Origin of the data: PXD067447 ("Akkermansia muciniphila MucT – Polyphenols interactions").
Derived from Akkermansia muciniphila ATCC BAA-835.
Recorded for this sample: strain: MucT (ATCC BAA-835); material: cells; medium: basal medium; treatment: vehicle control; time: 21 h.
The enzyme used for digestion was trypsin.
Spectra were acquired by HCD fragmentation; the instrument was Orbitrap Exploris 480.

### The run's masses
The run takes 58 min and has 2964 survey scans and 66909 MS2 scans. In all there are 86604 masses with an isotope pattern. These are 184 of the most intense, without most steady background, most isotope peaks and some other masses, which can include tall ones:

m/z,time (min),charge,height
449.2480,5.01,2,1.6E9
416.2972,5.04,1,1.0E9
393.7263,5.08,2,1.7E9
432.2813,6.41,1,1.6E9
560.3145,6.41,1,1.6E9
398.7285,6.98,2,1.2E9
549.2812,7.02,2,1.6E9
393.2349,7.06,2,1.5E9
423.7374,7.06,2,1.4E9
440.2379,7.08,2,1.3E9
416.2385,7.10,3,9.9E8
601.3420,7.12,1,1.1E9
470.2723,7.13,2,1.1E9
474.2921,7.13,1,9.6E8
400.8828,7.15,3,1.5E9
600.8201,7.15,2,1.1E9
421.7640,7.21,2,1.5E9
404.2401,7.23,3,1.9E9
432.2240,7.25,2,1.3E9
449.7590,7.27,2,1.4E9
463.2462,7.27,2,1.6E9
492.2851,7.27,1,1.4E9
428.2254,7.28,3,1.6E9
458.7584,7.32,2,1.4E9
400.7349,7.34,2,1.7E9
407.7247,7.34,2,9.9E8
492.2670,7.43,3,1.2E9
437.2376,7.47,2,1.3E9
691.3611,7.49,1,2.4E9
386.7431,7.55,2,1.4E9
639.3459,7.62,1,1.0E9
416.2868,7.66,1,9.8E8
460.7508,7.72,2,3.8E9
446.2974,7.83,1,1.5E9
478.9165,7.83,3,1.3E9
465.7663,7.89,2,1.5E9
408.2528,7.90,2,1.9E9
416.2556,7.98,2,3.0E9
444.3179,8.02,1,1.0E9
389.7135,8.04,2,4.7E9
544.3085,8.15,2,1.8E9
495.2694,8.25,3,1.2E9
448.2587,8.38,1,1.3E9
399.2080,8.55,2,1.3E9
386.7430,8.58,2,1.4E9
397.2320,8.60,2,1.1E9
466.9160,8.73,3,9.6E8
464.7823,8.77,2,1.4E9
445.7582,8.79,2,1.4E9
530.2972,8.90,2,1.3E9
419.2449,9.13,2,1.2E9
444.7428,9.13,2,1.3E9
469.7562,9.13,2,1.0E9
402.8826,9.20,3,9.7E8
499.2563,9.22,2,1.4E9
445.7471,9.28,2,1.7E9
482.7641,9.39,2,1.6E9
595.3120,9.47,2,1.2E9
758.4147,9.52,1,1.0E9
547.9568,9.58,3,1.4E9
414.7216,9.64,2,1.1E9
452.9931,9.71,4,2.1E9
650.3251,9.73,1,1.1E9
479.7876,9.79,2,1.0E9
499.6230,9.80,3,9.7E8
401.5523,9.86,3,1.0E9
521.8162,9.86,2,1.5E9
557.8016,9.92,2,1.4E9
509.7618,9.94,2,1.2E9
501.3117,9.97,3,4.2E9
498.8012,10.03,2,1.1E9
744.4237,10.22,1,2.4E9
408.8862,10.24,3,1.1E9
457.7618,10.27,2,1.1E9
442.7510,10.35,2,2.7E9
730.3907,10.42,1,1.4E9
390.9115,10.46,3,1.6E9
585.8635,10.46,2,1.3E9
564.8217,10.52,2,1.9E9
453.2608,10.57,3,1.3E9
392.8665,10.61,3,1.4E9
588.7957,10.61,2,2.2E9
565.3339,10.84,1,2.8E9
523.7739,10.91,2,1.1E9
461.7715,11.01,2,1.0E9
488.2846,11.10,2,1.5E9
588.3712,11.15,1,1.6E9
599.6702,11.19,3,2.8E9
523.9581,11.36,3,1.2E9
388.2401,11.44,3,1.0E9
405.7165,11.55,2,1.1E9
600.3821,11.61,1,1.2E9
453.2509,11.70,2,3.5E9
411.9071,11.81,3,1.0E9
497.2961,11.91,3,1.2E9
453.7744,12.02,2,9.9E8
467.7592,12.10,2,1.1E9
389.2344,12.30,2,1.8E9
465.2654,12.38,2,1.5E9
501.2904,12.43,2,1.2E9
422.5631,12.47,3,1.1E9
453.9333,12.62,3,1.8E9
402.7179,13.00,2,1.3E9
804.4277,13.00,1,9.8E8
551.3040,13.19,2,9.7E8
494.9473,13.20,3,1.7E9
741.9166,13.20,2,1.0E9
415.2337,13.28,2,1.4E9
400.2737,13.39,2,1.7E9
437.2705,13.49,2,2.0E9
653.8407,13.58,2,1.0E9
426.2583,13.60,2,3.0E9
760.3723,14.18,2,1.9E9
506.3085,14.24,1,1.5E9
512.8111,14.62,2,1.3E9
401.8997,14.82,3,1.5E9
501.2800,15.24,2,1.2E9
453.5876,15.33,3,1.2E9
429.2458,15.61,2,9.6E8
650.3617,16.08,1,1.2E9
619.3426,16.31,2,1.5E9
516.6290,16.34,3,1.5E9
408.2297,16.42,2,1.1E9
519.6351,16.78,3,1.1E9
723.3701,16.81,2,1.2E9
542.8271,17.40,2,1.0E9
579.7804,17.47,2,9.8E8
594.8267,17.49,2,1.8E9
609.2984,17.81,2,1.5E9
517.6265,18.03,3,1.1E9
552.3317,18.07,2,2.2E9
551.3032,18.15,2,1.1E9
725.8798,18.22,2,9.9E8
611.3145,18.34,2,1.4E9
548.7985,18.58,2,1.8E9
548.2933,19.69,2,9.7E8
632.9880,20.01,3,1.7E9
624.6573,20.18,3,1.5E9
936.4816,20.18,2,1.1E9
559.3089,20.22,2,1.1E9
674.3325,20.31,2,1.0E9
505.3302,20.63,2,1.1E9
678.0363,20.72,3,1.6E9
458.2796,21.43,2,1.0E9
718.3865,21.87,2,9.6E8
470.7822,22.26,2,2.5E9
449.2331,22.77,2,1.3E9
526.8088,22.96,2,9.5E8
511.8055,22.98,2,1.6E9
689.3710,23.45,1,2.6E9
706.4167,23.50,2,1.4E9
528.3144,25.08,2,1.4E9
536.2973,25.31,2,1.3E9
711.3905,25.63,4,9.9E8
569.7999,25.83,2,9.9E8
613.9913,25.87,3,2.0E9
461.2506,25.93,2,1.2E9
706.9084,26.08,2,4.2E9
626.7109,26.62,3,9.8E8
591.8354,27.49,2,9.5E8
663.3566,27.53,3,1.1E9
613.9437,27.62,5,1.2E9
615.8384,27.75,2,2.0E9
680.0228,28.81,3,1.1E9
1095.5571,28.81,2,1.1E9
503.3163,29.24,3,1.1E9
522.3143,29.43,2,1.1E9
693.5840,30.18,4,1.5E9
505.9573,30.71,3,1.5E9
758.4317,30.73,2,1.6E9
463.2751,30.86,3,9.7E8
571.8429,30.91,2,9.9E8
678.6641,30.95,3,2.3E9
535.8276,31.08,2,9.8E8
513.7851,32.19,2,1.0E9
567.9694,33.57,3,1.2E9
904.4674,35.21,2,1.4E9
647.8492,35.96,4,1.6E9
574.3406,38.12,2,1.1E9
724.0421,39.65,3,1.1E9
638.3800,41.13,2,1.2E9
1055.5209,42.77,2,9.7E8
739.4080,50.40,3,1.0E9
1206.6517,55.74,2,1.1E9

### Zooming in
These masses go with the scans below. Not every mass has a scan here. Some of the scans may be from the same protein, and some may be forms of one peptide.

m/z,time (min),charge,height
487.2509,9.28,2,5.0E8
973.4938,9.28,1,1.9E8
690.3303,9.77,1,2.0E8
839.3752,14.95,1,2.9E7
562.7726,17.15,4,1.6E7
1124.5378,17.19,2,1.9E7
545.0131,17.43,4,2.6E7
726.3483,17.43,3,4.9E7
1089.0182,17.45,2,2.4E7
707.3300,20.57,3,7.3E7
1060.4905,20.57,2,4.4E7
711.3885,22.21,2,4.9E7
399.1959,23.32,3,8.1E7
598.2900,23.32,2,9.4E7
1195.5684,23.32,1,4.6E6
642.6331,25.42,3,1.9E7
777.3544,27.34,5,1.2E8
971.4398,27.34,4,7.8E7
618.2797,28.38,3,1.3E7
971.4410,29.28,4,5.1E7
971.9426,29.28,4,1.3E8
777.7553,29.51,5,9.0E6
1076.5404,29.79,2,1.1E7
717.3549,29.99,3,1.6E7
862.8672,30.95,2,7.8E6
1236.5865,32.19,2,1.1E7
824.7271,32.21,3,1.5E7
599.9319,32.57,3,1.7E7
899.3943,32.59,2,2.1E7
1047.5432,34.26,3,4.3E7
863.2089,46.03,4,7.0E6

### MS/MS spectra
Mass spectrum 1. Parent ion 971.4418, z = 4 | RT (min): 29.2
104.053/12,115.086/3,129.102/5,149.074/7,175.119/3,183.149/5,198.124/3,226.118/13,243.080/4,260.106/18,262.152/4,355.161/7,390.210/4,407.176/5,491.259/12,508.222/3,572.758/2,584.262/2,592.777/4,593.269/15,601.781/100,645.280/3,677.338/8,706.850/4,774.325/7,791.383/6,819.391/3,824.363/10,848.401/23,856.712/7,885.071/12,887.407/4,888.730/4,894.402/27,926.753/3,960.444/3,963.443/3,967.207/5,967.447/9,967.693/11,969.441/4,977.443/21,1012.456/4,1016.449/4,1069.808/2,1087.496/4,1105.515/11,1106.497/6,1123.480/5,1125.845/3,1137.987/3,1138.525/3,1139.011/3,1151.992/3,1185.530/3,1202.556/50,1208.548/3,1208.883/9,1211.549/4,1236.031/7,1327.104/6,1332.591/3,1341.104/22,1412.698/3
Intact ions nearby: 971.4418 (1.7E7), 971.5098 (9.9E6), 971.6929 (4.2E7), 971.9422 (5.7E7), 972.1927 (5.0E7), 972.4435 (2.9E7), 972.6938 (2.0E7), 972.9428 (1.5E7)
Possible identities: unassigned

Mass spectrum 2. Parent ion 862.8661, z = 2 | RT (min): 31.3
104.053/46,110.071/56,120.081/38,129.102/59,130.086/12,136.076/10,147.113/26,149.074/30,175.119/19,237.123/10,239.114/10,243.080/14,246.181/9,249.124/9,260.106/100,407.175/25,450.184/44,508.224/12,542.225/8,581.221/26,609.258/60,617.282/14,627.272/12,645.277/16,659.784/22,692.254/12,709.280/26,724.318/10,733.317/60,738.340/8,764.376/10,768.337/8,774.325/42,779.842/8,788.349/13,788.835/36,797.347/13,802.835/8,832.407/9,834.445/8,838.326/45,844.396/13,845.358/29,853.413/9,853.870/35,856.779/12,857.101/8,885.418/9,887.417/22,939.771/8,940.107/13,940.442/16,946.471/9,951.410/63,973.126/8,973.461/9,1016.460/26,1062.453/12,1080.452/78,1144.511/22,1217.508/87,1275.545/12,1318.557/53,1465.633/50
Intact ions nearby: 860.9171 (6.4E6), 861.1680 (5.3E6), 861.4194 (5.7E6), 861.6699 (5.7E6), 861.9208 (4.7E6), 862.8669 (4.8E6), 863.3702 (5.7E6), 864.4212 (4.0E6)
Possible identities: no confident match

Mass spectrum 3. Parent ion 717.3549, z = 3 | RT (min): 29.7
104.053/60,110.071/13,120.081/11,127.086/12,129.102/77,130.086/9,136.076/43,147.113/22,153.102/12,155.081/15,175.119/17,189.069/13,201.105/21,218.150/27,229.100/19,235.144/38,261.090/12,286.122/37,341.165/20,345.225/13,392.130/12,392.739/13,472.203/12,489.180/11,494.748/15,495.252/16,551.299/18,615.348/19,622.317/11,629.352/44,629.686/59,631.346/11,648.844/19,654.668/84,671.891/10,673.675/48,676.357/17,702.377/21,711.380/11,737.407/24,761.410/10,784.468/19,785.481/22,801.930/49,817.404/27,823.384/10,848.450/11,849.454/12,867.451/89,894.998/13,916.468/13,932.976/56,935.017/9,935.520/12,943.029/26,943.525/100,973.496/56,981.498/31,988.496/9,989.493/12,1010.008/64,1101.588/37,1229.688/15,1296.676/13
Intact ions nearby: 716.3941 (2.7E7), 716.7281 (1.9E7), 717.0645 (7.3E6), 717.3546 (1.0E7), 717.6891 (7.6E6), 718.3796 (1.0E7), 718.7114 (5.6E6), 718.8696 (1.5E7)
Possible identities:
  MGPMMEMIKKGVDANEAVAK, probability 99%
Source protein: NIF system FeS cluster assembly NifU N-terminal domain-containing protein (Amuc_1902, B2UNK0)
Fragment matches: 147.113: y(1) | 218.150: y(2) | 631.346: y(6) | 702.377: y(7) | 817.404: y(8) | 916.468: y(9) | 973.496: y(10) | 1101.588: y(11) | 551.299: y(11)(2+) | 1229.688: y(12) | 615.348: y(12)(2+) | 671.891: y(13)(2+) | 737.407: y(14)(2+) | 801.930: y(15)(2+) | 867.451: y(16)(2+) | 932.976: y(17)(2+) | 622.317: y(17)(3+) | 981.498: y(18)(2+) | 654.668: y(18)(3+) | 1010.008: y(19)(2+) | 673.675: y(19)(3+) | 189.069: b(2) | 286.122: b(3) | 129.102: y(1)-18 | 130.086: y(1)-17 | 127.086: int GP-28 | 155.081: int GP | 201.105: int PM-28 | 229.100: int PM | 261.090: int ME | 392.130: int MME | 489.180: int PMME | 104.053: immonium M

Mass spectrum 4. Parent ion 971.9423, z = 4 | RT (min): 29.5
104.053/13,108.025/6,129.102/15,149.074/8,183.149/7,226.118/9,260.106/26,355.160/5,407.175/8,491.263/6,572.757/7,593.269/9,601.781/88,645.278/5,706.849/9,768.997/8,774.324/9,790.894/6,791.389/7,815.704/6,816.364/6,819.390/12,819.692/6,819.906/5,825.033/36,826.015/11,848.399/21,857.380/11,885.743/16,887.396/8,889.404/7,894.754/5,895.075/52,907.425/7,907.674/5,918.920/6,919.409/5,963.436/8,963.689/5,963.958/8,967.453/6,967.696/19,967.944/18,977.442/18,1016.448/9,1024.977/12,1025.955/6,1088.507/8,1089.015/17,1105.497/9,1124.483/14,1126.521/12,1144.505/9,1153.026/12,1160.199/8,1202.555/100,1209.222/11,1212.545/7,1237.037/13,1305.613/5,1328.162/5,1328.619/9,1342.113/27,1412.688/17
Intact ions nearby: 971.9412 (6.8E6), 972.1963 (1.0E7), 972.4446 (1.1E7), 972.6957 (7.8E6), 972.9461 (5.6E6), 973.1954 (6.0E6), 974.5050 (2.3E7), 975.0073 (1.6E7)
Possible identities:
  MQFTHEIEQMCCVKKGCNHGPAPIPQEGNWTQSR, probability 99%
Source protein: NIF system FeS cluster assembly NifU N-terminal domain-containing protein (Amuc_1902, B2UNK0)
Fragment matches: 491.263: y(4) | 791.389: y(6) | 848.399: y(7) | 977.442: y(8) | 1105.497: y(9) | 1202.555: y(10) | 601.781: y(10)(2+) | 1412.688: y(12) | 706.849: y(12)(2+) | 790.894: y(14)(2+) | 1024.977: y(19)(2+) | 1089.015: y(20)(2+) | 1305.613: y(24)(2+) | 1126.521: y(30)(3+) | 1160.199: y(31)(3+) | 1209.222: y(32)(3+) | 260.106: b(2) | 407.175: b(3) | 645.278: b(5) | 774.324: b(6) | 887.396: b(7) | 1016.448: b(8) | 1144.505: b(9) | 572.757: b(9)(2+) | 918.920: b(15)(2+) | 1124.483: b(19)(2+) | 768.997: b(20)(3+) | 1237.037: b(22)(2+) | 825.033: b(22)(3+) | 857.380: b(23)(3+) | 1342.113: b(24)(2+) | 895.075: b(24)(3+) | 593.269: y(10)-17(2+) | 967.453: precursor-18(4+) | 967.696: precursor-17(4+) | 226.118: int PQ | 355.160: int PQE | 104.053: immonium M | 967.944: precursor-17(4+) M+1

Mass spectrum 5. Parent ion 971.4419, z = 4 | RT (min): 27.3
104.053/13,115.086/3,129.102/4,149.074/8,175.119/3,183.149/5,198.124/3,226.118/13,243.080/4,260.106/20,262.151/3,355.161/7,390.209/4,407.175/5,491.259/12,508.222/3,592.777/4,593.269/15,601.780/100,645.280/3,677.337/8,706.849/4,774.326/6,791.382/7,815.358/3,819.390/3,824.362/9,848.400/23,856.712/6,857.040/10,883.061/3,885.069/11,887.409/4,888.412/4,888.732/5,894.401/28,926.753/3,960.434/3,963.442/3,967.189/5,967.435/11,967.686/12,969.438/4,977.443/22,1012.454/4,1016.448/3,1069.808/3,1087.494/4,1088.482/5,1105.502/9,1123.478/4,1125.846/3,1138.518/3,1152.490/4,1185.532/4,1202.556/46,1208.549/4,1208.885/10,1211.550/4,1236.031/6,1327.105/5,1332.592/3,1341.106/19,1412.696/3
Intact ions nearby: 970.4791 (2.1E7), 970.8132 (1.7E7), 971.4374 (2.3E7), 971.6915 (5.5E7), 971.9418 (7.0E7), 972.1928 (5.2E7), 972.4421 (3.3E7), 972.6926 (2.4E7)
Possible identities:
  MQFTHEIE[Dehydrated]QM[Oxidation]CCVKKGCNHGPAPIPQEGNWTQSR, probability 25%
  other, probability 75%
Source protein: NIF system FeS cluster assembly NifU N-terminal domain-containing protein (Amuc_1902, B2UNK0), if the peptide is right
Fragment matches: 175.119: y(1) | 262.151: y(2) | 390.209: y(3) | 491.259: y(4) | 677.337: y(5) | 791.382: y(6) | 848.400: y(7) | 977.443: y(8) | 1105.502: y(9) | 1202.556: y(10) | 601.780: y(10)(2+) | 1412.696: y(12) | 706.849: y(12)(2+) | 1125.846: y(30)(3+) | 1208.549: y(32)(3+) | 260.106: b(2) | 407.175: b(3) | 508.222: b(4) | 645.280: b(5) | 774.326: b(6) | 887.409: b(7) | 1123.478: b(19)(2+) | 1236.031: b(22)(2+) | 824.362: b(22)(3+) | 856.712: b(23)(3+) | 1341.106: b(24)(2+) | 894.401: b(24)(3+) | 926.753: b(25)(3+) | 969.438: b(26)(3+) | 1012.454: b(27)(3+) | 1087.494: y(9)-18 | 1088.482: y(9)-17 | 1185.532: y(10)-17 | 592.777: y(10)-18(2+) | 593.269: y(10)-17(2+) | 243.080: b(2)-17 | 1332.592: b(24)-17(2+) | 967.189: precursor-17(4+) | 198.124: int PQ-28 | 226.118: int PQ | 355.161: int PQE | 104.053: immonium M | 857.040: b(23)(3+) M+1 | 888.412: b(7) M+1 | 967.435: precursor-17(4+) M+1 | 967.686: precursor-17(4+) M+2 | 1208.885: y(32)(3+) M+1

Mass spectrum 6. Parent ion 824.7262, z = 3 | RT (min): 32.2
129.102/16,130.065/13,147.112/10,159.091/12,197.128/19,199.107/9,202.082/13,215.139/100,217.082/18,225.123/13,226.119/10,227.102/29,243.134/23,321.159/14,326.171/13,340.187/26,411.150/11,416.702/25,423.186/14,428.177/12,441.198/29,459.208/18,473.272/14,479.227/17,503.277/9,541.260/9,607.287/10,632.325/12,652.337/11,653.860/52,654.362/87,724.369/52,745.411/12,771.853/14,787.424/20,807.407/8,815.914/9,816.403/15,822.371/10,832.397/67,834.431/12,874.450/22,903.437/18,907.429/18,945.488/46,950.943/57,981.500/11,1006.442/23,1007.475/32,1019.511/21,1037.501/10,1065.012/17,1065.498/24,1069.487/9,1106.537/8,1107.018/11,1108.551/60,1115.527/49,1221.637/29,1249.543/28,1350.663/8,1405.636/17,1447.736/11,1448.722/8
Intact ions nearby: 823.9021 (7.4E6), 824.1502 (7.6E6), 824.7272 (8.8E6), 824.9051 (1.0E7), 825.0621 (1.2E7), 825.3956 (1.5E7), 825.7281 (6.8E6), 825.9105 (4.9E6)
Possible identities:
  EITDISGLTHGVGWCAPQQGTC[Propionamide]K, probability 90%
Source protein: NIF system FeS cluster assembly NifU N-terminal domain-containing protein (Amuc_1902, B2UNK0)
Fragment matches: 147.112: y(1) | 321.159: y(2) | 479.227: y(4) | 607.287: y(5) | 832.397: y(7) | 416.702: y(7)(2+) | 903.437: y(8) | 1006.442: y(9) | 1249.543: y(11) | 1405.636: y(13) | 771.853: y(14)(2+) | 822.371: y(15)(2+) | 907.429: y(17)(2+) | 950.943: y(18)(2+) | 1007.475: y(19)(2+) | 1115.527: y(21)(2+) | 243.134: b(2) | 459.208: b(4) | 129.102: y(1)-18 | 1107.018: y(21)-17(2+) | 225.123: b(2)-18 | 326.171: b(3)-18 | 441.198: b(4)-18 | 1106.537: b(11)-18 | 1448.722: b(14)-18 | 215.139: a(2) | 217.082: int TD | 226.119: int PQ | 159.091: immonium W

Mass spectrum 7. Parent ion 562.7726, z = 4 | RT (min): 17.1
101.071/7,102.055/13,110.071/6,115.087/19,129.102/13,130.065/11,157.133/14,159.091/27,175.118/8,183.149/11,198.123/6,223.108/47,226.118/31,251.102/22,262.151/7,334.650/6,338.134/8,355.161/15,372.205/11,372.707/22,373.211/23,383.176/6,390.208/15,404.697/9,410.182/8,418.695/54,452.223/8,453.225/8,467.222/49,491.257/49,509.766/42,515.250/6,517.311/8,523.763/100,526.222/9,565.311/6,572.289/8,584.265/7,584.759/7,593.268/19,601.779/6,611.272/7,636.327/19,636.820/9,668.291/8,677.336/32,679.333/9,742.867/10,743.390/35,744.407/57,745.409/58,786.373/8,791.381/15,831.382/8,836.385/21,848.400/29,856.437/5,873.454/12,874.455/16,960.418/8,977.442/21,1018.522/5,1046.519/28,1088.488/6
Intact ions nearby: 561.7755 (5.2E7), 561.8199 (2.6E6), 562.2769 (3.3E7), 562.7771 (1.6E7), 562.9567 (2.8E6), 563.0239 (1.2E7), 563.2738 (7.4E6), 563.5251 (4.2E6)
Against scan 4, the neutral mass is about 1636.68 Da lighter. Recurring here: scan 4's y(4), y(6), y(7), y(8) and y(10)(2+). Shifted by that mass, divided by the ion's charge: scan 4's b(22)(2+) to 418.695 (b(8)(2+) here), b(24)(2+) to 523.763 (b(10)(2+) here).
Possible identities:
  KGC[Propionamide]NHGPAPIPQEGNWTQSR, probability 70%
  other, probability 30%
Source protein: NIF system FeS cluster assembly NifU N-terminal domain-containing protein (Amuc_1902, B2UNK0), if the peptide is right
Fragment matches: 175.118: y(1) | 262.151: y(2) | 390.208: y(3) | 491.257: y(4) | 677.336: y(5) | 791.381: y(6) | 848.400: y(7) | 977.442: y(8) | 601.779: y(10)(2+) | 611.272: b(5) | 668.291: b(6) | 334.650: b(6)(2+) | 383.176: b(7)(2+) | 836.385: b(8) | 418.695: b(8)(2+) | 467.222: b(9)(2+) | 1046.519: b(10) | 523.763: b(10)(2+) | 572.289: b(11)(2+) | 786.373: b(15)(2+) | 831.382: y(7)-17 | 960.418: y(8)-17 | 410.182: b(8)-17(2+) | 515.250: b(10)-17(2+) | 1018.522: a(10) | 198.123: int PQ-28 | 226.118: int PQ | 355.161: int PQE | 526.222: int PQEGN | 101.071: immonium Q | 102.055: immonium E | 110.071: immonium H | 159.091: immonium W

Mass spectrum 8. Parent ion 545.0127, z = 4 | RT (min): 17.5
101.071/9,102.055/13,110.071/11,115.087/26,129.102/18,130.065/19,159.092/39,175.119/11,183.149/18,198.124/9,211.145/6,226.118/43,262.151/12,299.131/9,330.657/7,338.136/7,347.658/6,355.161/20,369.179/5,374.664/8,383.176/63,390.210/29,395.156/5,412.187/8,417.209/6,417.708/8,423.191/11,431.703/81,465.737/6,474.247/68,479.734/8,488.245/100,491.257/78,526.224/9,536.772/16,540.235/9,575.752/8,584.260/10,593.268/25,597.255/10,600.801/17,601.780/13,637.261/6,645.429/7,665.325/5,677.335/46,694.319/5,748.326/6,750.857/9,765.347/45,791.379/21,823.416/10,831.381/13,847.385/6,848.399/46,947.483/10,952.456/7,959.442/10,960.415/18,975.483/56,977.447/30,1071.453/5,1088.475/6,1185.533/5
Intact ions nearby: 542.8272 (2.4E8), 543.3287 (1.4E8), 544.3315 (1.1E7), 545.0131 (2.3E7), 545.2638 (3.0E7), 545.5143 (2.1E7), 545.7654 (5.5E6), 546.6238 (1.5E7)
Against scan 4, the neutral mass is about 1707.72 Da lighter. The peaks in common include scan 4's y(4), y(6), y(7), y(8) and y(10)(2+). Moved by the same mass, divided by the ion's charge: that scan's b(22)(2+) to 383.176 (b(8)(2+) here), b(24)(2+) to 488.245 (b(10)(2+) here).
Possible identities:
  KGCNHGPAPIPQEGNWTQSR, probability 99%
Source protein: NIF system FeS cluster assembly NifU N-terminal domain-containing protein (Amuc_1902, B2UNK0)
Fragment matches: 175.119: y(1) | 262.151: y(2) | 390.210: y(3) | 491.257: y(4) | 677.335: y(5) | 791.379: y(6) | 848.399: y(7) | 977.447: y(8) | 601.780: y(10)(2+) | 540.235: b(5) | 597.255: b(6) | 299.131: b(6)(2+) | 347.658: b(7)(2+) | 765.347: b(8) | 383.176: b(8)(2+) | 431.703: b(9)(2+) | 975.483: b(10) | 488.245: b(10)(2+) | 536.772: b(11)(2+) | 600.801: b(12)(2+) | 665.325: b(13)(2+) | 750.857: b(15)(2+) | 330.657: y(5)-17(2+) | 831.381: y(7)-17 | 959.442: y(8)-18 | 960.415: y(8)-17 | 1088.475: y(9)-17 | 1185.533: y(10)-17 | 593.268: y(10)-17(2+) | 748.326: b(8)-17 | 374.664: b(8)-17(2+) | 423.191: b(9)-17(2+) | 479.734: b(10)-17(2+) | 947.483: a(10) | 183.149: int PI-28 | 198.124: int PQ-28 | 211.145: int PI | 226.118: int PQ | 355.161: int PQE | 526.224: int PQEGN | 101.071: immonium Q | 102.055: immonium E | 110.071: immonium H | 159.092: immonium W

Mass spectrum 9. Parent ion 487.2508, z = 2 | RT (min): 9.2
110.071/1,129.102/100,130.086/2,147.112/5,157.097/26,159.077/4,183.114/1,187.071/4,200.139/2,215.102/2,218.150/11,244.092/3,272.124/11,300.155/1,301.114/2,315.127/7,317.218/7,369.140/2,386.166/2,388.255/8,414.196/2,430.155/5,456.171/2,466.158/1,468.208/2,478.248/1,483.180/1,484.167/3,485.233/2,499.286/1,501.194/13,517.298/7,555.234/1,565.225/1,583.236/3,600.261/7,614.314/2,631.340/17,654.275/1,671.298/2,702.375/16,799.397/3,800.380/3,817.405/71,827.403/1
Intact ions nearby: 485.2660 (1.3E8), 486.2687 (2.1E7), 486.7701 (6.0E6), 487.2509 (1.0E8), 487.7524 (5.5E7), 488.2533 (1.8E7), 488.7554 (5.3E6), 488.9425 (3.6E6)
Compared with scan 3, this peptide measures about 1176.56 Da lighter. The peaks in common include that scan's y(1), y(2), y(6), y(7) and y(8).
Possible identities:
  GVDANEAVAK, probability 99%
Source protein: NIF system FeS cluster assembly NifU N-terminal domain-containing protein (Amuc_1902, B2UNK0)
Fragment matches: 147.112: y(1) | 218.150: y(2) | 317.218: y(3) | 388.255: y(4) | 517.298: y(5) | 631.340: y(6) | 702.375: y(7) | 817.405: y(8) | 157.097: b(2) | 272.124: b(3) | 130.086: y(1)-17 | 200.139: y(2)-18 | 499.286: y(5)-18 | 614.314: y(6)-17 | 799.397: y(8)-18 | 800.380: y(8)-17 | 129.102: a(2) | 478.248: precursor-18(2+) | 159.077: int DA-28 | 187.071: int DA | 215.102: int VD | 244.092: int NE | 300.155: int EAV | 301.114: int DAN | 315.127: int ANE | 386.166: int ANEA | 414.196: int NEAV | 430.155: int DANE

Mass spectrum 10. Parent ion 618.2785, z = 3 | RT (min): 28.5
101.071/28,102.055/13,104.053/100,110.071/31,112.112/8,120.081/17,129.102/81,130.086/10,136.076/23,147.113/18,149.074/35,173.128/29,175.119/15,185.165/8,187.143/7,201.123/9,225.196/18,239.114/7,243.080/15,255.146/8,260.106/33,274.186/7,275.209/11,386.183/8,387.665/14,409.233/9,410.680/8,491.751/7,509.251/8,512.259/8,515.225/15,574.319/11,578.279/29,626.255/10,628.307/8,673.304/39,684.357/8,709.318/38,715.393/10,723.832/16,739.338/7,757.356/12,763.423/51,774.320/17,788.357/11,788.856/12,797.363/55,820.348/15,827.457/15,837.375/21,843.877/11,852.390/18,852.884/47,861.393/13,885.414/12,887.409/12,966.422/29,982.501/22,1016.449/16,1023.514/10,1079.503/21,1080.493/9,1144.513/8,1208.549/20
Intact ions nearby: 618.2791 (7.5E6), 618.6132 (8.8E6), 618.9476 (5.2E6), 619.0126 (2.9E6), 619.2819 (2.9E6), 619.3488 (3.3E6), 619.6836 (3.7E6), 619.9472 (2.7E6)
Possible identities: unassigned

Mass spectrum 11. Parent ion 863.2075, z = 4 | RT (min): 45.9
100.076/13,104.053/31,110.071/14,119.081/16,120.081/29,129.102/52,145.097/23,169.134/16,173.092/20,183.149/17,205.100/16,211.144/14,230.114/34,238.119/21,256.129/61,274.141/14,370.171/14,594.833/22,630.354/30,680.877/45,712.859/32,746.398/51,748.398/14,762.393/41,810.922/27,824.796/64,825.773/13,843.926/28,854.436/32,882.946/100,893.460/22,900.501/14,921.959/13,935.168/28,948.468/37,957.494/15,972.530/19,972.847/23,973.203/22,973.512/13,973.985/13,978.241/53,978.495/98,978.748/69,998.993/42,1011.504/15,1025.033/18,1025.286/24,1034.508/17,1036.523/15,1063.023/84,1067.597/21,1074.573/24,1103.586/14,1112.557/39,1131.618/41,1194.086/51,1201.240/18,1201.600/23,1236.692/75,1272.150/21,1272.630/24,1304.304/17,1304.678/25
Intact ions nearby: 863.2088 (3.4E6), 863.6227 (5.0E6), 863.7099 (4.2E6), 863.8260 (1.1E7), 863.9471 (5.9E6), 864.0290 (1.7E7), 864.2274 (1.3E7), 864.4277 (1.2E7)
Possible identities:
  TQSAFSEGGLPIGAGLEDLGKGLRSQIGTLYGTR, probability 60%
  other, probability 40%
Source protein: NIF system FeS cluster assembly NifU N-terminal domain-containing protein (Amuc_1902, B2UNK0), if the peptide is right
Fragment matches: 1067.597: y(20)(2+) | 1131.618: y(22)(2+) | 1236.692: y(24)(2+) | 824.796: y(24)(3+) | 900.501: y(27)(3+) | 972.530: y(29)(3+) | 230.114: b(2) | 370.171: b(4)-18 | 120.081: immonium F

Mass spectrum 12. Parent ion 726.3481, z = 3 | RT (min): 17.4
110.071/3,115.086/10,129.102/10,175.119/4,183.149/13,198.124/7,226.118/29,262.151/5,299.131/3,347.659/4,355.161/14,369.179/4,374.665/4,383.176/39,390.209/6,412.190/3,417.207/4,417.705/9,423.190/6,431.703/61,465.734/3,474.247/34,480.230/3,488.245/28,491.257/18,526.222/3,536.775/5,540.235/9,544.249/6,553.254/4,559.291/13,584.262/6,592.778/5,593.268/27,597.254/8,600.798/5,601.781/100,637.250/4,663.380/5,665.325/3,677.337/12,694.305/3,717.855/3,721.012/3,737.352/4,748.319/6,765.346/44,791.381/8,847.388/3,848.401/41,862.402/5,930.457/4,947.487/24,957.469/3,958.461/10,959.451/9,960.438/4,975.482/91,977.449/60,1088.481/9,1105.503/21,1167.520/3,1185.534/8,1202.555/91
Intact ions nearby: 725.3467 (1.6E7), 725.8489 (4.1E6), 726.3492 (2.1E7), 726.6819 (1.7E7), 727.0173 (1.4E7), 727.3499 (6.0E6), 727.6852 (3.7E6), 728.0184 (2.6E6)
Same neutral mass as scan 8, in a different charge state and at about the same time. Shared peaks include that scan's y(2), y(3), y(4), y(5), y(6), y(7), y(8) and y(10)(2+).
Possible identities:
  KGCNHGPAPIPQEGNWTQSR, probability 99%
Source protein: NIF system FeS cluster assembly NifU N-terminal domain-containing protein (Amuc_1902, B2UNK0)
Fragment matches: 175.119: y(1) | 262.151: y(2) | 390.209: y(3) | 491.257: y(4) | 677.337: y(5) | 791.381: y(6) | 848.401: y(7) | 977.449: y(8) | 1105.503: y(9) | 553.254: y(9)(2+) | 1202.555: y(10) | 601.781: y(10)(2+) | 540.235: b(5) | 597.254: b(6) | 299.131: b(6)(2+) | 694.305: b(7) | 347.659: b(7)(2+) | 765.346: b(8) | 383.176: b(8)(2+) | 862.402: b(9) | 431.703: b(9)(2+) | 975.482: b(10) | 488.245: b(10)(2+) | 536.775: b(11)(2+) | 600.798: b(12)(2+) | 665.325: b(13)(2+) | 1088.481: y(9)-17 | 544.249: y(9)-18(2+) | 1185.534: y(10)-17 | 592.778: y(10)-18(2+) | 593.268: y(10)-17(2+) | 748.319: b(8)-17 | 374.665: b(8)-17(2+) | 423.190: b(9)-17(2+) | 957.469: b(10)-18 | 737.352: a(8) | 947.487: a(10) | 198.124: int PQ-28 | 226.118: int PQ | 355.161: int PQE | 526.222: int PQEGN | 110.071: immonium H

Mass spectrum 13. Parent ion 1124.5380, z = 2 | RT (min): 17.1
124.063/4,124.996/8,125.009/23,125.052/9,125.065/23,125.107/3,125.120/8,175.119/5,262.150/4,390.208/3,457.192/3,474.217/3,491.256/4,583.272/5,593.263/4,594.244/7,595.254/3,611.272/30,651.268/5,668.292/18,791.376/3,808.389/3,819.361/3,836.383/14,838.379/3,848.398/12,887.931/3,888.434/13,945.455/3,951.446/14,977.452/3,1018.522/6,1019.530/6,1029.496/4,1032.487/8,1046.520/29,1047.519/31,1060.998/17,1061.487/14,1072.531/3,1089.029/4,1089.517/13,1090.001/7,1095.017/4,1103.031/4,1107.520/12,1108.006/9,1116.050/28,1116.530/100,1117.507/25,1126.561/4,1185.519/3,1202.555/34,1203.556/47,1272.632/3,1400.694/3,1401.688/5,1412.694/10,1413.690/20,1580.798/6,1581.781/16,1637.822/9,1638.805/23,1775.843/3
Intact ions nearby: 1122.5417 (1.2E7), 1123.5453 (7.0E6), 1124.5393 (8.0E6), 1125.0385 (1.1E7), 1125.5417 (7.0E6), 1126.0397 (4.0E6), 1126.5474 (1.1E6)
Against scan 12, the neutral mass is about 71.04 Da heavier. Recurring here: that scan's y(1), y(2), y(3), y(4), y(6), y(7), y(8) and y(10). Shifted by that mass: scan 12's b(5) to 611.272, b(6) to 668.292, b(8) to 836.383, b(10) to 1046.520.
Possible identities:
  KGC[Propionamide]NHGPAPIPQEGNWTQSR, probability 65%
  other, probability 35%
Source protein: NIF system FeS cluster assembly NifU N-terminal domain-containing protein (Amuc_1902, B2UNK0), if the peptide is right
Fragment matches: 175.119: y(1) | 262.150: y(2) | 390.208: y(3) | 491.256: y(4) | 791.376: y(6) | 848.398: y(7) | 977.452: y(8) | 1202.555: y(10) | 1412.694: y(12) | 1580.798: y(14) | 1637.822: y(15) | 887.931: y(16)(2+) | 474.217: b(4) | 611.272: b(5) | 668.292: b(6) | 836.383: b(8) | 1046.520: b(10) | 1400.694: b(13) | 1185.519: y(10)-17 | 457.192: b(4)-17 | 593.263: b(5)-18 | 594.244: b(5)-17 | 651.268: b(6)-17 | 819.361: b(8)-17 | 1029.496: b(10)-17 | 1126.561: b(11)-17 | 808.389: a(8) | 1018.522: a(10) | 1019.530: a(10) M+1 | 1047.519: b(10) M+1 | 1203.556: y(10) M+1

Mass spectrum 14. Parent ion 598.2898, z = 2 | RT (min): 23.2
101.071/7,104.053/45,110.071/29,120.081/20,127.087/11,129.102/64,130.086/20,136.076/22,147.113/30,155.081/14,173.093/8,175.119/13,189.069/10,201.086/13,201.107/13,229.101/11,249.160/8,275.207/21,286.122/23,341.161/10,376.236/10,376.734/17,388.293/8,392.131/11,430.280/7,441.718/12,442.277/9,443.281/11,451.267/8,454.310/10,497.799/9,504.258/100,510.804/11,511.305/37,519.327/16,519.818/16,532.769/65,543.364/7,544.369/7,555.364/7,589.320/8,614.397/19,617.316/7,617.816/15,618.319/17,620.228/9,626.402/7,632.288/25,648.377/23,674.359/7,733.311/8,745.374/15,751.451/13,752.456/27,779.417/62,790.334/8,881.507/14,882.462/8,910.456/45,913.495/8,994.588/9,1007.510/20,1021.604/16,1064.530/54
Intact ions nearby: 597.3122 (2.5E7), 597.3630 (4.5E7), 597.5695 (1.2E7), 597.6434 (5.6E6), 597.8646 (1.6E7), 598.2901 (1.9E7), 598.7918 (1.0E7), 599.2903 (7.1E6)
Compared with scan 3, this peptide measures about 954.48 Da lighter. Shared peaks include scan 3's b(2), b(3) and y(1). Moved by the same mass, divided by the ion's charge: scan 3's y(12) to 275.207 (y(2) here), y(18)(2+) to 504.258 (y(8)(2+) here), y(19)(2+) to 532.769 (y(9)(2+) here).
Possible identities:
  MGPMMEMIKK, probability 99%
Source protein: NIF system FeS cluster assembly NifU N-terminal domain-containing protein (Amuc_1902, B2UNK0)
Fragment matches: 147.113: y(1) | 275.207: y(2) | 388.293: y(3) | 519.327: y(4) | 648.377: y(5) | 779.417: y(6) | 910.456: y(7) | 1007.510: y(8) | 504.258: y(8)(2+) | 1064.530: y(9) | 532.769: y(9)(2+) | 189.069: b(2) | 286.122: b(3) | 129.102: y(1)-18 | 130.086: y(1)-17 | 127.087: int GP-28 | 155.081: int GP | 201.107: int PM-28 | 229.101: int PM | 392.131: int MME | 620.228: int PMMEM | 733.311: int PMMEMI | 104.053: immonium M

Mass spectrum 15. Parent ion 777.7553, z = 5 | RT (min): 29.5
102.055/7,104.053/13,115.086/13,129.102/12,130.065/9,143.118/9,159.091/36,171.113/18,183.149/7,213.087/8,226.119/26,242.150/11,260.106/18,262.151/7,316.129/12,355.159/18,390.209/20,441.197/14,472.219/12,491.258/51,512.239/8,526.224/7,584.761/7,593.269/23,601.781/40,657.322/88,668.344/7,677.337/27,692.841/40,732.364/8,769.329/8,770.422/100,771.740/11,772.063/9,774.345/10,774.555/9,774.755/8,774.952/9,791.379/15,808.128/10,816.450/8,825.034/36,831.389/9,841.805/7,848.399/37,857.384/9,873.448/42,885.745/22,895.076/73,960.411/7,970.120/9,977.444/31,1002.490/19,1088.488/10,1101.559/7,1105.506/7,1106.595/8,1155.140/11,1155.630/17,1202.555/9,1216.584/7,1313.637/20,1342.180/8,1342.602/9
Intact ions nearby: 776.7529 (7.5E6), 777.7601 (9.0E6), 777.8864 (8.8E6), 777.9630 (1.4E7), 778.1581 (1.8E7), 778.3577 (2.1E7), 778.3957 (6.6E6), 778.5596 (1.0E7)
The same neutral mass as scan 4, at another charge and at about the same time. Shared peaks include that scan's b(24)(3+), y(4), y(6), y(7), y(8), y(9), y(10) and y(10)(2+).
Possible identities:
  MQFTHEIEQMCCVKKGCNHGPAPIPQEGNWTQSR, probability 90%
Source protein: NIF system FeS cluster assembly NifU N-terminal domain-containing protein (Amuc_1902, B2UNK0)
Fragment matches: 262.151: y(2) | 390.209: y(3) | 491.258: y(4) | 677.337: y(5) | 791.379: y(6) | 848.399: y(7) | 977.444: y(8) | 1105.506: y(9) | 1202.555: y(10) | 601.781: y(10)(2+) | 260.106: b(2) | 825.034: b(22)(3+) | 857.384: b(23)(3+) | 895.076: b(24)(3+) | 970.120: b(26)(3+) | 960.411: y(8)-17 | 593.269: y(10)-17(2+) | 774.345: precursor-17(5+) | 226.119: int PQ | 355.159: int PQE | 526.224: int PQEGN | 102.055: immonium E | 104.053: immonium M | 159.091: immonium W
Likely also present: AVAPDVEPDGISWAK (2+), giving 171.113: b(2) | 242.150: b(3) | 873.448: y(8) | 1002.490: y(9) | 1101.559: y(10) | 1216.584: y(11) | 1313.637: y(12)

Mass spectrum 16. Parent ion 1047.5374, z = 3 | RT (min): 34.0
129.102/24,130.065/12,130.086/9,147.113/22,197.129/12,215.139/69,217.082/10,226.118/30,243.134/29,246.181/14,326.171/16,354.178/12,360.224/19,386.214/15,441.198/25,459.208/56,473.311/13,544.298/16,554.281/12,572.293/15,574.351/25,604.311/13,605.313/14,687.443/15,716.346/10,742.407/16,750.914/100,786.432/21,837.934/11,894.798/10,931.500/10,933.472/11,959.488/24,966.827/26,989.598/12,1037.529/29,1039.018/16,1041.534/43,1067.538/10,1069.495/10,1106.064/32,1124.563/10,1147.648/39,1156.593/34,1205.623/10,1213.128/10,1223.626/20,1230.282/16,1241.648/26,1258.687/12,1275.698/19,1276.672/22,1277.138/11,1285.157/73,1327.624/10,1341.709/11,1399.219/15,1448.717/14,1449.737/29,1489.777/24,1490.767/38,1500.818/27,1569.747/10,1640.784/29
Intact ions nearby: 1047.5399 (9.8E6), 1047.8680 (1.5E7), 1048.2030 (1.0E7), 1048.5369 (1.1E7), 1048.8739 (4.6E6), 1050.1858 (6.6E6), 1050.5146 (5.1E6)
Against scan 6, this peptide measures about 668.43 Da heavier. The peaks in common include that scan's b(2), b(4) and y(1). Shifted by that mass, divided by the ion's charge: scan 6's y(4) to 1147.648 (y(10) here), y(5) to 1275.698 (y(11) here), y(7) to 1500.818 (y(13) here), y(7)(2+) to 750.914 (y(13)(2+) here), y(14)(2+) to 1106.064 (y(20)(2+) here).
Possible identities:
  EITDISGLTHGVGWCAPQQGTC[Propionamide]KLTLNVK, probability 75%
  other, probability 25%
Source protein: NIF system FeS cluster assembly NifU N-terminal domain-containing protein (Amuc_1902, B2UNK0), if the peptide is right
Fragment matches: 147.113: y(1) | 246.181: y(2) | 360.224: y(3) | 473.311: y(4) | 574.351: y(5) | 687.443: y(6) | 1147.648: y(10) | 1275.698: y(11) | 1500.818: y(13) | 750.914: y(13)(2+) | 786.432: y(14)(2+) | 837.934: y(15)(2+) | 959.488: y(17)(2+) | 1037.529: y(19)(2+) | 1106.064: y(20)(2+) | 1156.593: y(21)(2+) | 1213.128: y(22)(2+) | 1241.648: y(23)(2+) | 1285.157: y(24)(2+) | 1341.709: y(25)(2+) | 1399.219: y(26)(2+) | 1449.737: y(27)(2+) | 966.827: y(27)(3+) | 243.134: b(2) | 459.208: b(4) | 572.293: b(5) | 716.346: b(7) | 1067.538: b(10) | 1124.563: b(11) | 1223.626: b(12) | 1569.747: b(15) | 1640.784: b(16) | 129.102: y(1)-18 | 130.086: y(1)-17 | 1258.687: y(11)-17 | 742.407: y(13)-17(2+) | 326.171: b(3)-18 | 441.198: b(4)-18 | 554.281: b(5)-18 | 1205.623: b(12)-18 | 1448.717: b(14)-18 | 215.139: a(2) | 544.298: a(5) | 1041.534: precursor-18(3+) | 217.082: int TD | 226.118: int PQ | 354.178: int PQQ

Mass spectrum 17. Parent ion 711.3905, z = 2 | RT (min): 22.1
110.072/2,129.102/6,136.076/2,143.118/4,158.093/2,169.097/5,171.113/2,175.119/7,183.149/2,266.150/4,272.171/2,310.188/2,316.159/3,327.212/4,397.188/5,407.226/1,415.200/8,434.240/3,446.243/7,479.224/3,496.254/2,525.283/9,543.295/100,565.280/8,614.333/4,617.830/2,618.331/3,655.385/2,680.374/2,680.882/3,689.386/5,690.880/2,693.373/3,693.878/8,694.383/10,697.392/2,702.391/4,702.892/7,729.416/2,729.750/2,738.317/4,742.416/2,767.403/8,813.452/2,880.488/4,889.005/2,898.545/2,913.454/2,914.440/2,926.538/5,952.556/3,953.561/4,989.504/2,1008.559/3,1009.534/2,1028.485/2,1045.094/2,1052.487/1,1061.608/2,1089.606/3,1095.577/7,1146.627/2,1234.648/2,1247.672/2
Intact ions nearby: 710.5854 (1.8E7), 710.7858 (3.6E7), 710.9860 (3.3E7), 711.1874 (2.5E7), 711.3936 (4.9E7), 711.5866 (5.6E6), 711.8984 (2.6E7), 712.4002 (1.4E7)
Possible identities:
  GLRSQIGTLYGTR, probability 90%
Source protein: NIF system FeS cluster assembly NifU N-terminal domain-containing protein (Amuc_1902, B2UNK0)
Fragment matches: 175.119: y(1) | 496.254: y(4) | 767.403: y(7) | 880.488: y(8) | 1008.559: y(9) | 1095.577: y(10) | 171.113: b(2) | 327.212: b(3) | 655.385: b(6) | 813.452: b(8) | 407.226: b(8)(2+) | 926.538: b(9) | 1089.606: b(10) | 1146.627: b(11) | 1247.672: b(12) | 158.093: y(1)-17 | 316.159: y(3)-17 | 479.224: y(4)-17 | 1234.648: y(11)-17 | 617.830: y(11)-17(2+) | 310.188: b(3)-17 | 525.283: b(5)-17 | 143.118: a(2) | 898.545: a(9) | 1061.608: a(10) | 702.391: precursor-18(2+) | 702.892: precursor-17(2+) | 136.076: immonium Y | 618.331: y(11)-17(2+) M+1

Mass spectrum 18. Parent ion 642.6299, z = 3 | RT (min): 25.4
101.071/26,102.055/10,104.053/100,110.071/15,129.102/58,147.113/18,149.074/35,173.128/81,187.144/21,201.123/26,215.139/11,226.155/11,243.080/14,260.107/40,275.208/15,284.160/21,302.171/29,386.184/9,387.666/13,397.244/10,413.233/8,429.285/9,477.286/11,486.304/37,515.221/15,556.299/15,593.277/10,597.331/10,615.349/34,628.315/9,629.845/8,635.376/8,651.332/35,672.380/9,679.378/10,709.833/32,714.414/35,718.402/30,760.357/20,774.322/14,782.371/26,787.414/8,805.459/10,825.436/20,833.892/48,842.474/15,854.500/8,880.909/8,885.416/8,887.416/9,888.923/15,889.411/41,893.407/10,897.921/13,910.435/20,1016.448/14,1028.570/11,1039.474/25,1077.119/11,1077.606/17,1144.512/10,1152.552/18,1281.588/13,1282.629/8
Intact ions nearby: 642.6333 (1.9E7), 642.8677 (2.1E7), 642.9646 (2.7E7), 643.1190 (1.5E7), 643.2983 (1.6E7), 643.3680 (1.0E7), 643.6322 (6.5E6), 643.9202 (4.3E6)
Compared with scan 4, this peptide measures about 1958.87 Da lighter. Recurring here: that scan's b(2), b(6), b(7), b(8) and b(9).
Possible identities:
  MQFTHEIEQMC[Propionamide]CVKK, probability 90%
Source protein: NIF system FeS cluster assembly NifU N-terminal domain-containing protein (Amuc_1902, B2UNK0)
Fragment matches: 147.113: y(1) | 275.208: y(2) | 477.286: y(4) | 651.332: y(5) | 782.371: y(6) | 910.435: y(7) | 1039.474: y(8) | 1152.552: y(9) | 709.833: y(11)(2+) | 760.357: y(12)(2+) | 833.892: y(13)(2+) | 897.921: y(14)(2+) | 260.107: b(2) | 774.322: b(6) | 387.666: b(6)(2+) | 887.416: b(7) | 1016.448: b(8) | 1144.512: b(9) | 129.102: y(1)-18 | 893.407: y(7)-17 | 888.923: y(14)-18(2+) | 889.411: y(14)-17(2+) | 243.080: b(2)-17 | 386.184: int FTH | 515.221: int FTHE | 101.071: immonium Q | 102.055: immonium E | 104.053: immonium M | 110.071: immonium H

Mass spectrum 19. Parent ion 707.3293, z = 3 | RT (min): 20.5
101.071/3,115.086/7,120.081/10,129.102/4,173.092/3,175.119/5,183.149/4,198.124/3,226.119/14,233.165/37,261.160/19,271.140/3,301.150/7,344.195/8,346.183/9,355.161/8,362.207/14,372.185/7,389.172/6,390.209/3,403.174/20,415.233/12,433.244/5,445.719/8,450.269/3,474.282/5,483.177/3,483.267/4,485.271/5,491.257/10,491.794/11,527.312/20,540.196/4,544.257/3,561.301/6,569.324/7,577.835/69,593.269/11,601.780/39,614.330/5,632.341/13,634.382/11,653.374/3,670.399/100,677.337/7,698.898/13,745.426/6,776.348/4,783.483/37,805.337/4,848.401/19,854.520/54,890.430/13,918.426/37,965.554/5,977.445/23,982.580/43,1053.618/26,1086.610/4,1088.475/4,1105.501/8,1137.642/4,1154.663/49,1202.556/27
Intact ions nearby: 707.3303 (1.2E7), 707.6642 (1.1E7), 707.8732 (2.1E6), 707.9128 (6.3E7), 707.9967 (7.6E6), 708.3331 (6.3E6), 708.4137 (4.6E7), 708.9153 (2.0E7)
Compared with scan 8, this peptide measures about 57.06 Da lighter. The peaks in common include that scan's y(1), y(3), y(4), y(5), y(7), y(8) and y(10)(2+). Moved by the same mass, divided by the ion's charge: scan 8's b(5) to 483.177 (b(4) here), b(6) to 540.196 (b(5) here), b(9)(2+) to 403.174 (b(8)(2+) here), b(10) to 918.426 (b(9) here).
Possible identities:
  GC[Propionamide]NHGPAPIPQEGNWTQSR, probability 70%
  other, probability 30%
Source protein: NIF system FeS cluster assembly NifU N-terminal domain-containing protein (Amuc_1902, B2UNK0), if the peptide is right
Fragment matches: 175.119: y(1) | 390.209: y(3) | 491.257: y(4) | 677.337: y(5) | 848.401: y(7) | 977.445: y(8) | 1105.501: y(9) | 1202.556: y(10) | 601.780: y(10)(2+) | 483.177: b(4) | 540.196: b(5) | 805.337: b(8) | 403.174: b(8)(2+) | 918.426: b(9) | 1088.475: y(9)-17 | 593.269: y(10)-17(2+) | 890.430: a(9) | 226.119: int GPA | 355.161: int PQE | 101.071: immonium Q

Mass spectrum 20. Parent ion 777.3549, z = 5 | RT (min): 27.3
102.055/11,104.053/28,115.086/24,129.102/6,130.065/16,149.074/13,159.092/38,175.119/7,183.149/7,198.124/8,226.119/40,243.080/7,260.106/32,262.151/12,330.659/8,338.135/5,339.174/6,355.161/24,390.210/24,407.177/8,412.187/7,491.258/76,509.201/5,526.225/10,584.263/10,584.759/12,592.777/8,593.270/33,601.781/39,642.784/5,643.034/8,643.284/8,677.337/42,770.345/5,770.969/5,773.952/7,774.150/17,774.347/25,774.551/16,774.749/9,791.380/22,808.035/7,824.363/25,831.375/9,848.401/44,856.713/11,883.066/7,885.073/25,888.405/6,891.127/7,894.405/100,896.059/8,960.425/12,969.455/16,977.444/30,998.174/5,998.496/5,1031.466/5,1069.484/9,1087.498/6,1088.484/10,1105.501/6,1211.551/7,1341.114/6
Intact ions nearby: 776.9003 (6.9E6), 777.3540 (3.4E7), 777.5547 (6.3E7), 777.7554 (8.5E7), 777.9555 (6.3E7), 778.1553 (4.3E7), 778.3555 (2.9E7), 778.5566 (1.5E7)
Possible identities:
  MQFT[Dehydrated]HEIEQM[Oxidation]CCVKKGCNHGPAPIPQEGNWTQSR, probability 15%
  MQFTHE[Dehydrated]IEQM[Oxidation]CCVKKGCNHGPAPIPQEGNWTQSR, probability 10%
  MQFTHEIE[Dehydrated]QM[Oxidation]CCVKKGCNHGPAPIPQEGNWTQSR, probability 10%
  other, probability 65%
Too few site-determining ions to place the modification firmly.
Source protein: NIF system FeS cluster assembly NifU N-terminal domain-containing protein (Amuc_1902, B2UNK0), if the peptide is right
Fragment matches under the best match: 175.119: y(1) | 262.151: y(2) | 390.210: y(3) | 491.258: y(4) | 677.337: y(5) | 339.174: y(5)(2+) | 791.380: y(6) | 848.401: y(7) | 977.444: y(8) | 1105.501: y(9) | 601.781: y(10)(2+) | 260.106: b(2) | 407.177: b(3) | 824.363: b(22)(3+) | 856.713: b(23)(3+) | 1341.114: b(24)(2+) | 894.405: b(24)(3+) | 1031.466: b(28)(3+) | 1069.484: b(29)(3+) | 330.659: y(5)-17(2+) | 774.347: y(6)-17 | 831.375: y(7)-17 | 960.425: y(8)-17 | 1087.498: y(9)-18 | 1088.484: y(9)-17 | 592.777: y(10)-18(2+) | 593.270: y(10)-17(2+) | 243.080: b(2)-17 | 773.952: precursor-17(5+) | 198.124: int PQ-28 | 226.119: int PQ | 355.161: int PQE | 526.225: int PQEGN | 102.055: immonium E | 104.053: immonium M | 159.092: immonium W | 774.150: precursor-17(5+) M+1

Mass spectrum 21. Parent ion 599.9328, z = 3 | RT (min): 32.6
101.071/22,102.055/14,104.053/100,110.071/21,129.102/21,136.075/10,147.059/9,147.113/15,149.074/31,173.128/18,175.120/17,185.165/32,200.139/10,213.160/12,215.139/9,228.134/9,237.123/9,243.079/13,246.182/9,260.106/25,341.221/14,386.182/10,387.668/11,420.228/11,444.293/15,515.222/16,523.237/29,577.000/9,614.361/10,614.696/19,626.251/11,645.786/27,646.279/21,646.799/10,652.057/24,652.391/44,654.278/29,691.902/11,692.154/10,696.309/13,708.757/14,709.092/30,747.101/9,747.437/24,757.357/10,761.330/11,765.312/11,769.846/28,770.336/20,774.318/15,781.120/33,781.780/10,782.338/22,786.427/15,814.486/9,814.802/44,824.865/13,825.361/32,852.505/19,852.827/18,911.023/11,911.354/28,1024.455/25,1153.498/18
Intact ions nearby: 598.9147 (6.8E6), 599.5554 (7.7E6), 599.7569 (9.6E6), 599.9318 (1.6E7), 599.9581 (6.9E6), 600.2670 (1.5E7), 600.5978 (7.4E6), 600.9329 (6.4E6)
Relative to scan 18, the neutral mass is about 128.09 Da lighter. Recurring here: that scan's b(2), b(6), b(6)(2+) and y(1). Moved by the same mass, divided by the ion's charge: that scan's y(5) to 523.237 (y(4) here), y(6) to 654.278 (y(5) here), y(7) to 782.338 (y(6) here), y(9) to 1024.455 (y(8) here), y(11)(2+) to 645.786 (y(10)(2+) here).
Possible identities:
  MQFTHEIEQMCC[Propionamide]VK, probability 90%
Source protein: NIF system FeS cluster assembly NifU N-terminal domain-containing protein (Amuc_1902, B2UNK0)
Fragment matches: 147.113: y(1) | 246.182: y(2) | 420.228: y(3) | 523.237: y(4) | 654.278: y(5) | 782.338: y(6) | 1024.455: y(8) | 1153.498: y(9) | 645.786: y(10)(2+) | 696.309: y(11)(2+) | 769.846: y(12)(2+) | 260.106: b(2) | 774.318: b(6) | 387.668: b(6)(2+) | 129.102: y(1)-18 | 765.312: y(6)-17 | 761.330: y(12)-17(2+) | 824.865: y(13)-18(2+) | 825.361: y(13)-17(2+) | 243.079: b(2)-17 | 386.182: int FTH | 515.222: int FTHE | 101.071: immonium Q | 102.055: immonium E | 104.053: immonium M | 110.071: immonium H

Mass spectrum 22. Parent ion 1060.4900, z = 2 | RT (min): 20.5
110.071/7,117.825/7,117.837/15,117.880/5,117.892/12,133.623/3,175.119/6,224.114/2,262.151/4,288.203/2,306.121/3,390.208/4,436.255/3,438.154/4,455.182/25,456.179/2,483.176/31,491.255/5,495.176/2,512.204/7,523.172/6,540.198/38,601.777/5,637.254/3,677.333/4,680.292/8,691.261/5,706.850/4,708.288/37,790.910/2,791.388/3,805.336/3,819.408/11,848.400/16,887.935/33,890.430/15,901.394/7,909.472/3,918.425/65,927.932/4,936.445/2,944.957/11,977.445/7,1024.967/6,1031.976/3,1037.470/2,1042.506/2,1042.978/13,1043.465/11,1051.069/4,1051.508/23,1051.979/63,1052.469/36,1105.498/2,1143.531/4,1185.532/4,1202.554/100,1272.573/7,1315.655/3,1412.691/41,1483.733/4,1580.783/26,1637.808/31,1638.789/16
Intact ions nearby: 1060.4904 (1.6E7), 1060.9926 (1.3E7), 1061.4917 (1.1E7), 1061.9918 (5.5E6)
Against scan 8, this peptide measures about 57.06 Da lighter. Recurring here: scan 8's y(2), y(3), y(4), y(5), y(6), y(7), y(8) and y(10)(2+). Moved by the same mass: scan 8's b(5) to 483.176 (b(4) here), b(6) to 540.198 (b(5) here), b(8) to 708.288 (b(7) here), b(10) to 918.425 (b(9) here).
Possible identities:
  GC[Propionamide]NHGPAPIPQEGNWTQSR, probability 90%
Source protein: NIF system FeS cluster assembly NifU N-terminal domain-containing protein (Amuc_1902, B2UNK0)
Fragment matches: 175.119: y(1) | 262.151: y(2) | 390.208: y(3) | 491.255: y(4) | 677.333: y(5) | 791.388: y(6) | 848.400: y(7) | 977.445: y(8) | 1105.498: y(9) | 1202.554: y(10) | 601.777: y(10)(2+) | 1315.655: y(11) | 1412.691: y(12) | 706.850: y(12)(2+) | 1483.733: y(13) | 1580.783: y(14) | 1637.808: y(15) | 819.408: y(15)(2+) | 887.935: y(16)(2+) | 944.957: y(17)(2+) | 1031.976: y(18)(2+) | 483.176: b(4) | 540.198: b(5) | 637.254: b(6) | 708.288: b(7) | 805.336: b(8) | 918.425: b(9) | 1143.531: b(11) | 1272.573: b(12) | 1185.532: y(10)-17 | 936.445: y(17)-17(2+) | 523.172: b(5)-17 | 691.261: b(7)-17 | 901.394: b(9)-17 | 455.182: a(4) | 512.204: a(5) | 680.292: a(7) | 890.430: a(9) | 1051.979: precursor-17(2+) | 436.255: int PIPQ | 110.071: immonium H

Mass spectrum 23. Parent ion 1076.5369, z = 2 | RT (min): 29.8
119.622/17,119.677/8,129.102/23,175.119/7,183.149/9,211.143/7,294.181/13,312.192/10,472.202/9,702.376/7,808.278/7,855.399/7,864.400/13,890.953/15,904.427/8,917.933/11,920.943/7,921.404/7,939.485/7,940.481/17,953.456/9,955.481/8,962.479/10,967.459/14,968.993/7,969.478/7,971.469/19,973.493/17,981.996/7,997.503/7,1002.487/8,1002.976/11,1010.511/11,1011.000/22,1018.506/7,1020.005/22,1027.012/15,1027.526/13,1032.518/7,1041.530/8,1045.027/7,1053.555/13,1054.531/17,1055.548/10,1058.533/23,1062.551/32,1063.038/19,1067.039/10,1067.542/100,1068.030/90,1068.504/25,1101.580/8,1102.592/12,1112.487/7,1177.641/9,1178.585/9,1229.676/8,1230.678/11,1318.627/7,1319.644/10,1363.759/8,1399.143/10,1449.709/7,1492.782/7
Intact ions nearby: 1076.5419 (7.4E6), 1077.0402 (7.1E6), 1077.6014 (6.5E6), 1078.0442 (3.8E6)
Possible identities:
  MGPMMEMIKKGVDANEAVAK via the M+2 peak, probability 90%
Source protein: NIF system FeS cluster assembly NifU N-terminal domain-containing protein (Amuc_1902, B2UNK0)
Fragment matches: 702.376: y(7) | 973.493: y(10) | 1101.580: y(11) | 1229.676: y(12) | 808.278: b(7) | 1002.487: b(19)(2+) | 129.102: y(1)-18 | 955.481: y(10)-18 | 1102.592: y(11) M+1 | 1230.678: y(12) M+1

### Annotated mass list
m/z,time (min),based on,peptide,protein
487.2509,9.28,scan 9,GVDANEAVAK,NIF system FeS cluster assembly NifU N-terminal domain-containing protein (B2UNK0)
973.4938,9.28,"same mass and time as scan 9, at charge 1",GVDANEAVAK,NIF system FeS cluster assembly NifU N-terminal domain-containing protein (B2UNK0)
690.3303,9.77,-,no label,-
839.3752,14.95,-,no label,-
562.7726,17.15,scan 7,KGC[Propionamide]NHGPAPIPQEGNWTQSR (uncertain),"NIF system FeS cluster assembly NifU N-terminal domain-containing protein (B2UNK0), if the peptide is right"
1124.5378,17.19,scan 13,KGC[Propionamide]NHGPAPIPQEGNWTQSR (uncertain),"NIF system FeS cluster assembly NifU N-terminal domain-containing protein (B2UNK0), if the peptide is right"
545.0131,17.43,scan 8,KGCNHGPAPIPQEGNWTQSR,NIF system FeS cluster assembly NifU N-terminal domain-containing protein (B2UNK0)
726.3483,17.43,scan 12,KGCNHGPAPIPQEGNWTQSR,NIF system FeS cluster assembly NifU N-terminal domain-containing protein (B2UNK0)
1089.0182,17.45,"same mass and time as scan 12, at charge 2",KGCNHGPAPIPQEGNWTQSR,NIF system FeS cluster assembly NifU N-terminal domain-containing protein (B2UNK0)
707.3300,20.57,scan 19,GC[Propionamide]NHGPAPIPQEGNWTQSR (uncertain),"NIF system FeS cluster assembly NifU N-terminal domain-containing protein (B2UNK0), if the peptide is right"
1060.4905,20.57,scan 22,GC[Propionamide]NHGPAPIPQEGNWTQSR,NIF system FeS cluster assembly NifU N-terminal domain-containing protein (B2UNK0)
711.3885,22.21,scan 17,GLRSQIGTLYGTR,NIF system FeS cluster assembly NifU N-terminal domain-containing protein (B2UNK0)
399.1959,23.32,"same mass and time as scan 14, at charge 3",MGPMMEMIKK,NIF system FeS cluster assembly NifU N-terminal domain-containing protein (B2UNK0)
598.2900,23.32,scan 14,MGPMMEMIKK,NIF system FeS cluster assembly NifU N-terminal domain-containing protein (B2UNK0)
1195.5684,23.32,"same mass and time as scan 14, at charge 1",MGPMMEMIKK,NIF system FeS cluster assembly NifU N-terminal domain-containing protein (B2UNK0)
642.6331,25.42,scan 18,MQFTHEIEQMC[Propionamide]CVKK,NIF system FeS cluster assembly NifU N-terminal domain-containing protein (B2UNK0)
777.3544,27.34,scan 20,MQFT[Dehydrated]HEIEQM[Oxidation]CCVKKGCNHGPAPIPQEGNWTQSR (only a guess),"NIF system FeS cluster assembly NifU N-terminal domain-containing protein (B2UNK0), if the peptide is right"
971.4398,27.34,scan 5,MQFTHEIE[Dehydrated]QM[Oxidation]CCVKKGCNHGPAPIPQEGNWTQSR (only a guess),"NIF system FeS cluster assembly NifU N-terminal domain-containing protein (B2UNK0), if the peptide is right"
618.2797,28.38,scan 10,no label,-
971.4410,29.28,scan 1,no label,-
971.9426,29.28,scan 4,MQFTHEIEQMCCVKKGCNHGPAPIPQEGNWTQSR,NIF system FeS cluster assembly NifU N-terminal domain-containing protein (B2UNK0)
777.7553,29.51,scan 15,MQFTHEIEQMCCVKKGCNHGPAPIPQEGNWTQSR,NIF system FeS cluster assembly NifU N-terminal domain-containing protein (B2UNK0)
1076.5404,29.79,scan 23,MGPMMEMIKKGVDANEAVAK via the M+2 peak,NIF system FeS cluster assembly NifU N-terminal domain-containing protein (B2UNK0)
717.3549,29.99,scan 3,MGPMMEMIKKGVDANEAVAK,NIF system FeS cluster assembly NifU N-terminal domain-containing protein (B2UNK0)
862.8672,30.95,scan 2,no label,-
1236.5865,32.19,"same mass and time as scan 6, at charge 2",EITDISGLTHGVGWCAPQQGTC[Propionamide]K,NIF system FeS cluster assembly NifU N-terminal domain-containing protein (B2UNK0)
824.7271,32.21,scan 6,EITDISGLTHGVGWCAPQQGTC[Propionamide]K,NIF system FeS cluster assembly NifU N-terminal domain-containing protein (B2UNK0)
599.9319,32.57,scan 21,MQFTHEIEQMCC[Propionamide]VK,NIF system FeS cluster assembly NifU N-terminal domain-containing protein (B2UNK0)
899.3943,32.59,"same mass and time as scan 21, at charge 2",MQFTHEIEQMCC[Propionamide]VK,NIF system FeS cluster assembly NifU N-terminal domain-containing protein (B2UNK0)
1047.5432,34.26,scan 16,EITDISGLTHGVGWCAPQQGTC[Propionamide]KLTLNVK (uncertain),"NIF system FeS cluster assembly NifU N-terminal domain-containing protein (B2UNK0), if the peptide is right"
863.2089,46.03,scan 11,TQSAFSEGGLPIGAGLEDLGKGLRSQIGTLYGTR (uncertain),"NIF system FeS cluster assembly NifU N-terminal domain-containing protein (B2UNK0), if the peptide is right"

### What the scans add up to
- Scans 3, 4, 6, 8, 9, 12, 14, 15, 17, 18, 21, 22 and 23: 10 peptides of NIF system FeS cluster assembly NifU N-terminal domain-containing protein (Amuc_1902, B2UNK0). These scans cover residues 1-57, 146-158 and 191-210 of its 230 residues. Scans 5, 7, 11, 13, 16, 19 and 20 may belong here too.